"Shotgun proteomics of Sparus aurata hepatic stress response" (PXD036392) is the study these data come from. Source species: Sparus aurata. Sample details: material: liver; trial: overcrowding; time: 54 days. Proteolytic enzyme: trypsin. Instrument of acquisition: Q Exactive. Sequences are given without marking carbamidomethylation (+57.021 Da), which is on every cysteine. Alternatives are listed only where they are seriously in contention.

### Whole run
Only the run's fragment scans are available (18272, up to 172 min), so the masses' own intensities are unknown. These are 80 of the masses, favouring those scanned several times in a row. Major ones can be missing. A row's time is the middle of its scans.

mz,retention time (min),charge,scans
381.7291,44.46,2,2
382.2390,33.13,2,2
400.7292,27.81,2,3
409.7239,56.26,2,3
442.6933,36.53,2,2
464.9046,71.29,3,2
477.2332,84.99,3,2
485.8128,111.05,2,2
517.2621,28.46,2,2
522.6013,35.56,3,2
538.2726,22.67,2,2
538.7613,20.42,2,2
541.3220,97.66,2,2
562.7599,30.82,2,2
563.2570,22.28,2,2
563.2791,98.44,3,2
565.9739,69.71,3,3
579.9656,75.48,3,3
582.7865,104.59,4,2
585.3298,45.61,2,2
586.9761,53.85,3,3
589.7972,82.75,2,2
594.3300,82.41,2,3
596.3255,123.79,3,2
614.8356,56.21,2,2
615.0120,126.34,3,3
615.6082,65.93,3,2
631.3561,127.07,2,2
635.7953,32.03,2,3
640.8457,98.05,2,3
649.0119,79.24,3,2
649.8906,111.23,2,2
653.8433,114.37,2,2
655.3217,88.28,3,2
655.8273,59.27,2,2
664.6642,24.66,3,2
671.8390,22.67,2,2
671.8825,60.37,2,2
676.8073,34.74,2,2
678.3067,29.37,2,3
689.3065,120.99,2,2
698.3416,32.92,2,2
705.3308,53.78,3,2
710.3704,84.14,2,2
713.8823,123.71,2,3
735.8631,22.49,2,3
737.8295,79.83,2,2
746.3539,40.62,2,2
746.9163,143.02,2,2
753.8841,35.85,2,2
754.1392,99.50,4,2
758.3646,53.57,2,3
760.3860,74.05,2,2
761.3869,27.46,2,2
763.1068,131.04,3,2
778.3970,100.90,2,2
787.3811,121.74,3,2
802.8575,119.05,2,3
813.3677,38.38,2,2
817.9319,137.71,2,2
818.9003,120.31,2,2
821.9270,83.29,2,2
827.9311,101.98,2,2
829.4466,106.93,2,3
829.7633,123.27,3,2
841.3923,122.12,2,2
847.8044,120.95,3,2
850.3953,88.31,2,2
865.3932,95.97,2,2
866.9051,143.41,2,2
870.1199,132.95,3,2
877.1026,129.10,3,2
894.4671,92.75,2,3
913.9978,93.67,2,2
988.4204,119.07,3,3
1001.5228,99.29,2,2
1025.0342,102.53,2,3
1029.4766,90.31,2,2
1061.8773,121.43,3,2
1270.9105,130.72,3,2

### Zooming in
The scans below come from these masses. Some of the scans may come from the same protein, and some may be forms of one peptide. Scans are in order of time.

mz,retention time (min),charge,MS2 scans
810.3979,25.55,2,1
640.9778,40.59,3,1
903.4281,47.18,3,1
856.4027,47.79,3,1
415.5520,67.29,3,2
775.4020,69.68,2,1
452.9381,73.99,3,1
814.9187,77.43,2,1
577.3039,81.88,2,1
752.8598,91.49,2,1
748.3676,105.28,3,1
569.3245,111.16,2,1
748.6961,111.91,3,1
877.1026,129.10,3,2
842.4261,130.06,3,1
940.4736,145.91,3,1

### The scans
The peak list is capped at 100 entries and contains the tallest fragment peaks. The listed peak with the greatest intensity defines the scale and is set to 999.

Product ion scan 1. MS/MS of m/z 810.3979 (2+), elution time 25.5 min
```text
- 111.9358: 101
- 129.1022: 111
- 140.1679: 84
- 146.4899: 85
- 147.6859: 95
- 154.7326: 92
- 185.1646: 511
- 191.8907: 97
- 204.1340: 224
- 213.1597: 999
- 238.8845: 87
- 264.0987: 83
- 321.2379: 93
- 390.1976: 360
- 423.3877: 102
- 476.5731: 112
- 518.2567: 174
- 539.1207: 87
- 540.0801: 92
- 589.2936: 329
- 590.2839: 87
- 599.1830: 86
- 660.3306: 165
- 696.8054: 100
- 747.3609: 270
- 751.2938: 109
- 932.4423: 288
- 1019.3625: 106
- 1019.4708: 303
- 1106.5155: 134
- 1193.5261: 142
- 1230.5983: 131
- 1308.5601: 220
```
Peak assignments: 129.1022 y1-18, 185.1646 a2, 204.1340 y2, 213.1597 b2, 390.1976 y4, 518.2567 y5, 589.2936 y6, 660.3306 y7, 747.3609 y8, 932.4423 y10, 1019.4708 y11, 1106.5155 y12, 1230.5983 b13, 1308.5601 y14
Best hit: VLVDSSSGQSAAQGEGK (prob. 99%)

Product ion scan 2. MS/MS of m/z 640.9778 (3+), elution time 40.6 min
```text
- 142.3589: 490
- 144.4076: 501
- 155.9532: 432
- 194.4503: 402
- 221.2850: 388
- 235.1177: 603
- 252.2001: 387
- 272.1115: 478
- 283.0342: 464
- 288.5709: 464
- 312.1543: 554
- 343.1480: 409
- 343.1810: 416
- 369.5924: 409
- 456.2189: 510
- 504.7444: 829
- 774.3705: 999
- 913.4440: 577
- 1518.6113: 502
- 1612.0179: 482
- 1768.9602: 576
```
Peak assignments: 456.2189 y7^2, 504.7444 y8^2, 774.3705 y6, 913.4440 b8
Best hit: IVYGHLDDPHNQEIDR (prob. 60%)

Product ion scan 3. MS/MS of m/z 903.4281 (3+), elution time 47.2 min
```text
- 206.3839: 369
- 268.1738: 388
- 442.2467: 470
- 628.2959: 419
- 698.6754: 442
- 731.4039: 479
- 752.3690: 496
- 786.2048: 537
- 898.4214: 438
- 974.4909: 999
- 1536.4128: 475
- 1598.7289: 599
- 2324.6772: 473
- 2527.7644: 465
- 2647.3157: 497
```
Peak assignments: 731.4039 y6, 752.3690 b6, 974.4909 y9
Best hit: RFYEGVNGPSTQSSSHAGDQELVSR (prob. 60%)

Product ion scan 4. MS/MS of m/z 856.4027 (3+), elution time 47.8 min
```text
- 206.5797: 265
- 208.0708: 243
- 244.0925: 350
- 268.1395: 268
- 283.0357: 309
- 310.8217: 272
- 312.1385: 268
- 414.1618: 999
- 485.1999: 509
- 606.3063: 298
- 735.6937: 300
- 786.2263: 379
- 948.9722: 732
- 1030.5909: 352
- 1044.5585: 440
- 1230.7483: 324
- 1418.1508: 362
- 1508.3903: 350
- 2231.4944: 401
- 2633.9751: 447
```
Peak assignments: 414.1618 b4, 485.1999 b5, 948.9722 y18^2, 1044.5585 y10
Best hit: (ac)-ADQGAADPGNNNNNKPEASEGTIIK (prob. 60%)

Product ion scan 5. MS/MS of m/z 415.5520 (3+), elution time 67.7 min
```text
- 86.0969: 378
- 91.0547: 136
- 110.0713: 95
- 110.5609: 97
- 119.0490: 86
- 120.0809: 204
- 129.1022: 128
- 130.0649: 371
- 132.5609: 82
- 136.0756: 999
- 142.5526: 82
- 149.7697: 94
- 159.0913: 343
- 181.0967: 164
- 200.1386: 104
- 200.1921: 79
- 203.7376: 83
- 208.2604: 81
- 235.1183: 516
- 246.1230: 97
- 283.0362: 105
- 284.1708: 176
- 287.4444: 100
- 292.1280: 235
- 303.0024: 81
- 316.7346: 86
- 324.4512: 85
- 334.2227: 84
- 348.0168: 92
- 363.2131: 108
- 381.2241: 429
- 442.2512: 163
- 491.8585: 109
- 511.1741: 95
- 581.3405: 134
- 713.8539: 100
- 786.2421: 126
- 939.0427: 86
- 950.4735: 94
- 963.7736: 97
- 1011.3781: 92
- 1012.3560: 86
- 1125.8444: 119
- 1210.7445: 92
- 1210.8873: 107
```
Peak assignments: 86.0969 imm L/I, 110.0713 imm H, 129.1022 y1-18, 136.0756 imm Y, 159.0913 imm W, 284.1708 y2, 292.1280 b2, 363.2131 y3-18, 381.2241 y3, 581.3405 y5
Best hit: YQVSWSLPHK (prob. 90%)

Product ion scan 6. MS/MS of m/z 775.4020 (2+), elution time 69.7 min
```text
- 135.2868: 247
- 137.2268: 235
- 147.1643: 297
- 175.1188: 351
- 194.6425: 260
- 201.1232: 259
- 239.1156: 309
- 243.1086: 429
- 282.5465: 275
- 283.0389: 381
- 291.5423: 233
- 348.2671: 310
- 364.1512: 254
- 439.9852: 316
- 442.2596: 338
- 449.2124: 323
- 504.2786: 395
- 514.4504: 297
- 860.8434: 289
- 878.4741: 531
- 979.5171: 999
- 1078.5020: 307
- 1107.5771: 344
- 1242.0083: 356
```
Peak assignments: 175.1188 y1, 201.1232 b2, 504.2786 y4, 878.4741 y8, 979.5171 y9, 1107.5771 y10
Best hit: SINQQTGAFVEISR (prob. 90%)

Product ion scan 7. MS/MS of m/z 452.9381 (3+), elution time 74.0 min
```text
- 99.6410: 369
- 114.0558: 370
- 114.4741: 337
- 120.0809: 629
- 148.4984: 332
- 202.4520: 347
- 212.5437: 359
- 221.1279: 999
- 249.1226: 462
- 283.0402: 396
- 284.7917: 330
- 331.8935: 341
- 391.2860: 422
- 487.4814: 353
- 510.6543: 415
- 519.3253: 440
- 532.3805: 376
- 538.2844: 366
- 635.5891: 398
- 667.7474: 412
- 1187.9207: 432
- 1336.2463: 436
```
Peak assignments: 120.0809 imm F, 221.1279 a2, 249.1226 b2, 519.3253 y10^2
Best hit: TFAPGRPLSALVK (prob. 60%)

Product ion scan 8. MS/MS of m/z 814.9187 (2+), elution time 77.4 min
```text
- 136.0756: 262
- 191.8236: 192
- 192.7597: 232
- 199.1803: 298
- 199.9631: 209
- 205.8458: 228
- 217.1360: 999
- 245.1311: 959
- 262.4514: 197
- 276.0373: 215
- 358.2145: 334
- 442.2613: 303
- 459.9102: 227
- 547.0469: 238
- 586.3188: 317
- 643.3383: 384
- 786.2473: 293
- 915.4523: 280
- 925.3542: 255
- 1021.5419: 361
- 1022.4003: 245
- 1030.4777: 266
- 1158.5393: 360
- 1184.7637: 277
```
Peak assignments: 217.1360 a2, 245.1311 b2, 358.2145 b3, 586.3188 y5, 643.3383 y6, 915.4523 y9, 1030.4777 y10, 1158.5393 y11
Best hit: MILIQDGSQGPNIDK (prob. 90%)

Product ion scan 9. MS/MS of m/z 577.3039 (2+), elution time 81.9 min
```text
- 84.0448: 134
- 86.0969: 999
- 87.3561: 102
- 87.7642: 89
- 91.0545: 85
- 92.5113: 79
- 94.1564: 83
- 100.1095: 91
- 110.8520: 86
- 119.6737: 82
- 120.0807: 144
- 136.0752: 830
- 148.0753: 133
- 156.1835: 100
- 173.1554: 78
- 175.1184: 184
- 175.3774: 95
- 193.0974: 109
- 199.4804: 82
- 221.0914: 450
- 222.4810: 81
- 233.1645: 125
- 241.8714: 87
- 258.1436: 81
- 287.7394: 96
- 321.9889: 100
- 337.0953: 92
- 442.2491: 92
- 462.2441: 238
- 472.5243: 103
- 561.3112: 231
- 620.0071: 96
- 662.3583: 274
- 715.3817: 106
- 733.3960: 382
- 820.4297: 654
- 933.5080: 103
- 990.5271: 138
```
Peak assignments: 86.0969 imm L/I, 136.0752 imm Y, 175.1184 y1, 193.0974 a2, 221.0914 b2, 258.1436 int. GLS, 462.2441 y3, 561.3112 y4, 662.3583 y5, 715.3817 y6-18, 733.3960 y6, 820.4297 y7, 933.5080 y8, 990.5271 y9
Best hit: YGLSATVWTR (prob. 99%)

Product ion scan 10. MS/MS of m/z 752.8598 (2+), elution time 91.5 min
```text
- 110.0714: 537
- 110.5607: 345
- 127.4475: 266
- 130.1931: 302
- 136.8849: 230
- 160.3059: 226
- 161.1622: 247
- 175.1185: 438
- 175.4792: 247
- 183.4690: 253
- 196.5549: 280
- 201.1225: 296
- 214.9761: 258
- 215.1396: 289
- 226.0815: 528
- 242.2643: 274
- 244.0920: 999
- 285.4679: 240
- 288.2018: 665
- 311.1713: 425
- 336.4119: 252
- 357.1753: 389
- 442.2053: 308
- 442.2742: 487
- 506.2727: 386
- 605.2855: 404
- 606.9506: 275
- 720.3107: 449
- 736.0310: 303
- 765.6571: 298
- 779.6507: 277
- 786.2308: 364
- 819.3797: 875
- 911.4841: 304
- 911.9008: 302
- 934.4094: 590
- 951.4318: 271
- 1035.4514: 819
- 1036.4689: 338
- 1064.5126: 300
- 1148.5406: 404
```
Peak assignments: 175.1185 y1, 215.1396 int. LT, 226.0815 b2-18, 244.0920 b2, 288.2018 y2, 357.1753 b3, 605.2855 y5, 720.3107 y6, 819.3797 y7, 934.4094 y8, 1035.4514 y9, 1148.5406 y10
Best hit: ENILTDVDSDDLR (prob. 99%)

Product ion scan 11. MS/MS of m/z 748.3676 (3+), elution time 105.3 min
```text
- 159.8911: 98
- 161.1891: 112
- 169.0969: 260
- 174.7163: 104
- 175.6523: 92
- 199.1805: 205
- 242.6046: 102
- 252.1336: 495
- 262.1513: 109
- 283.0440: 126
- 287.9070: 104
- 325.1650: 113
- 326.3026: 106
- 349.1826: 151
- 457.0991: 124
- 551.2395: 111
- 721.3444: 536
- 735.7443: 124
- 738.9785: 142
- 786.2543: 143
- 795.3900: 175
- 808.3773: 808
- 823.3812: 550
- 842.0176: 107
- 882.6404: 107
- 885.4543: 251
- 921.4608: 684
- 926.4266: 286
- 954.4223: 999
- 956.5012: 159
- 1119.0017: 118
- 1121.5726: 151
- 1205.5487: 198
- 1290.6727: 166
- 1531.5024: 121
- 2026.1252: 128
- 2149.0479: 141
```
Peak assignments: 169.0969 int. PA, 262.1513 y2, 349.1826 y3, 551.2395 y5, 721.3444 y7, 795.3900 a7, 808.3773 y8, 823.3812 b7, 921.4608 y9, 926.4266 a8, 954.4223 b8, 1121.5726 y11, 1205.5487 b11-18
Best hit: RNANGYFMPATVISGISDSSR (prob. 90%)

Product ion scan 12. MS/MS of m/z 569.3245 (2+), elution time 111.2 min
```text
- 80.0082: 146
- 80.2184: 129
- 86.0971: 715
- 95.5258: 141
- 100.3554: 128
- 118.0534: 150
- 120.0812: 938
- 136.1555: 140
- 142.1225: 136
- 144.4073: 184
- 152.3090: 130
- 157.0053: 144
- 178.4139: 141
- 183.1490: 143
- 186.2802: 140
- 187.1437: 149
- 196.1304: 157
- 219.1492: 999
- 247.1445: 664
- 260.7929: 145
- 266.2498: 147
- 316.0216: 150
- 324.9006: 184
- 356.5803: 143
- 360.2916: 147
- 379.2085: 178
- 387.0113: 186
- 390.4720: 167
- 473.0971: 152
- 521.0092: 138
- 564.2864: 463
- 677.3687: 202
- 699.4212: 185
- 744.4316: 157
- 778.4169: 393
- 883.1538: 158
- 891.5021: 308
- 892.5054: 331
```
Peak assignments: 86.0971 imm L/I, 120.0812 imm F, 219.1492 a2, 247.1445 b2, 379.2085 y3, 564.2864 y5, 677.3687 y6, 778.4169 y7, 891.5021 y8, 892.5054 y8 M+1
Best hit: FVLTLANGRF (prob. 99%)

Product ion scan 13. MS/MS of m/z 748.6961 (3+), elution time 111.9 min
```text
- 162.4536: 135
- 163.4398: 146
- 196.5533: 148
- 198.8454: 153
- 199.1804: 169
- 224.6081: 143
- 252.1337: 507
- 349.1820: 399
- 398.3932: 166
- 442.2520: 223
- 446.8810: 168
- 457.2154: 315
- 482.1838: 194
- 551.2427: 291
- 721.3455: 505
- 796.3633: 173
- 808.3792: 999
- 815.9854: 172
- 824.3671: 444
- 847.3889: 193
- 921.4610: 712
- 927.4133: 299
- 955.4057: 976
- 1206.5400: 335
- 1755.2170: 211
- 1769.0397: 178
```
Against scan 11, this peptide measures about 0.99 Da heavier. Recurring here: scan 11's y3, y5, y7, y8 and y9. Moved by the same mass: that scan's b7 to 824.3671, b8 to 955.4057.
Peak assignments: 349.1820 y3, 457.2154 b4, 551.2427 y5, 721.3455 y7, 808.3792 y8, 824.3671 b7, 921.4610 y9, 927.4133 a8, 955.4057 b8, 1206.5400 b11-18
Best hit: RNAN(deam)GYFMPATVISGISDSSR (prob. 75%); alternatively RN(deam)ANGYFMPATVISGISDSSR (prob. 10%)

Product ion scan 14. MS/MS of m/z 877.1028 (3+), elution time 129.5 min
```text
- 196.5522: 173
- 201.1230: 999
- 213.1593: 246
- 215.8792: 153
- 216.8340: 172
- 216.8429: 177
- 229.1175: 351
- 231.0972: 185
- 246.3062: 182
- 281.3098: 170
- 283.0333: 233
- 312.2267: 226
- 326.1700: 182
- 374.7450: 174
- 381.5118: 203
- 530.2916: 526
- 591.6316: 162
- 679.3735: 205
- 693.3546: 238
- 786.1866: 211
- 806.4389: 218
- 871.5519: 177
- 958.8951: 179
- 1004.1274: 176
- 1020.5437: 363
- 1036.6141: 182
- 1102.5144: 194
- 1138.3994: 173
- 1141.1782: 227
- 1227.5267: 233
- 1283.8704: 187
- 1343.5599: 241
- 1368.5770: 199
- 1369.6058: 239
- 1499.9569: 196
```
Peak assignments: no ion series assigned
Best hit: unassigned

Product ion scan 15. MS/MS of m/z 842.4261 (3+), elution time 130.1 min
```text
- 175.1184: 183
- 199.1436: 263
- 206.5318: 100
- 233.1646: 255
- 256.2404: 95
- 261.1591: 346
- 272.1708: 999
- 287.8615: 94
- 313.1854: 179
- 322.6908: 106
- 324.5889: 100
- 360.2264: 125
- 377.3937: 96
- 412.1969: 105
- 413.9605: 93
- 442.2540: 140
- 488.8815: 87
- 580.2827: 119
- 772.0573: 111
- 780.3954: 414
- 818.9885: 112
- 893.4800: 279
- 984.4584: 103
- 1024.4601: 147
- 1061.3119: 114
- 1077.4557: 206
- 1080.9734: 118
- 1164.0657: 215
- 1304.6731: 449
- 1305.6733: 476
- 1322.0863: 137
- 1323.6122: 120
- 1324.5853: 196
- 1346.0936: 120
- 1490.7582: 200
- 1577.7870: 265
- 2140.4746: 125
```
Peak assignments: 175.1184 y1, 199.1436 b2, 313.1854 b4, 412.1969 int. PWQ, 580.2827 y4, 780.3954 y6, 893.4800 y7, 1164.0657 y20^2, 1304.6731 y10, 1305.6733 y10 M+1, 1490.7582 y11, 1577.7870 y12
Best hit: VVGGVDVNAHSWPWQISLQYNR (prob. 90%)

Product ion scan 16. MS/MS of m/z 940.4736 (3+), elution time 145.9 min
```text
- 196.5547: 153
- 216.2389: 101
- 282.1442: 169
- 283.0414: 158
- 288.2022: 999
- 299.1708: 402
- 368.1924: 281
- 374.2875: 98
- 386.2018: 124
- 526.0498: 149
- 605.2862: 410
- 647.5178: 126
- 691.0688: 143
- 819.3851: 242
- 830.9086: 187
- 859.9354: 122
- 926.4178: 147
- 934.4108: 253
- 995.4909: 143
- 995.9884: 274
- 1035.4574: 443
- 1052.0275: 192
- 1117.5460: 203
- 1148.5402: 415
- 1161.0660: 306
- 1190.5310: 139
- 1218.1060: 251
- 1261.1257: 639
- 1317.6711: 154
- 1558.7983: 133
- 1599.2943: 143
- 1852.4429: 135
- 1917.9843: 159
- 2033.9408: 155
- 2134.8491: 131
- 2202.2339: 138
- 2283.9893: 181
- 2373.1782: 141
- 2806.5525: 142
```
Relative to scan 10, the neutral mass is about 1314.69 Da heavier. The peaks in common include scan 10's y2, y5, y7, y8, y9 and y10. Moved by the same mass: scan 10's b2 to 1558.7983 (b14 here).
Peak assignments: 282.1442 b3-17, 288.2022 y2, 299.1708 b3, 368.1924 b4-18, 386.2018 b4, 605.2862 y5, 819.3851 y7, 830.9086 y14^2, 934.4108 y8, 995.4909 y17^2, 995.9884 y17^2 M+1, 1035.4574 y9, 1052.0275 y18^2, 1117.5460 y19^2, 1148.5402 y10, 1161.0660 y20^2, 1261.1257 y22^2, 1317.6711 y23^2, 1558.7983 b14
Best hit: NALSLSMLESLRENILTDVDSDDLR (prob. 99%)

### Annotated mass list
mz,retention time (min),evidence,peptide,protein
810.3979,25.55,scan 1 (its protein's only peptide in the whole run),VLVDSSSGQSAAQGEGK,CPSF1 (rests on one peptide)
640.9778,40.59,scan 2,IVYGHLDDPHNQEIDR (uncertain),"ACO2, if the peptide is right"
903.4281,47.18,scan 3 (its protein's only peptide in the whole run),RFYEGVNGPSTQSSSHAGDQELVSR (uncertain),"eef1da, if the peptide is right (rests on one peptide)"
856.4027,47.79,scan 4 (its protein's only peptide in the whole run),(ac)-ADQGAADPGNNNNNKPEASEGTIIK (uncertain),"UBQLN4, if the peptide is right (rests on one peptide)"
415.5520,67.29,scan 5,YQVSWSLPHK,SSR4
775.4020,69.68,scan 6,SINQQTGAFVEISR,KHSRP
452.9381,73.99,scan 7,TFAPGRPLSALVK (uncertain),"ACO2, if the peptide is right"
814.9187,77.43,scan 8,MILIQDGSQGPNIDK,-
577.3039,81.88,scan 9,YGLSATVWTR,ALDH8A1
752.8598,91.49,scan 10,ENILTDVDSDDLR,ECHDC3
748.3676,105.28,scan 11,RNANGYFMPATVISGISDSSR,ALDH8A1
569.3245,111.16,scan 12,FVLTLANGRF,DHRS1
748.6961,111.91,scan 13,RNAN(deam)GYFMPATVISGISDSSR (site uncertain),ALDH8A1
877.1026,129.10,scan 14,unlabelled,-
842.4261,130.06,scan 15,VVGGVDVNAHSWPWQISLQYNR,Elastase 2 like (A0A671X6W7)
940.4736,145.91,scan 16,NALSLSMLESLRENILTDVDSDDLR,ECHDC3

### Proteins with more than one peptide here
- Scans 9, 11 and 13: 2 peptides of 2-aminomuconic semialdehyde dehydrogenase (ALDH8A1, A0A671W9X5). These scans cover residues 367-387 and 418-427 of its 488 residues.
- Scans 10 and 16: 2 peptides of Enoyl-CoA hydratase domain-containing protein 3, mitochondrial (ECHDC3, A0A671XYS3). These scans cover residues 57-81 of its 296 residues.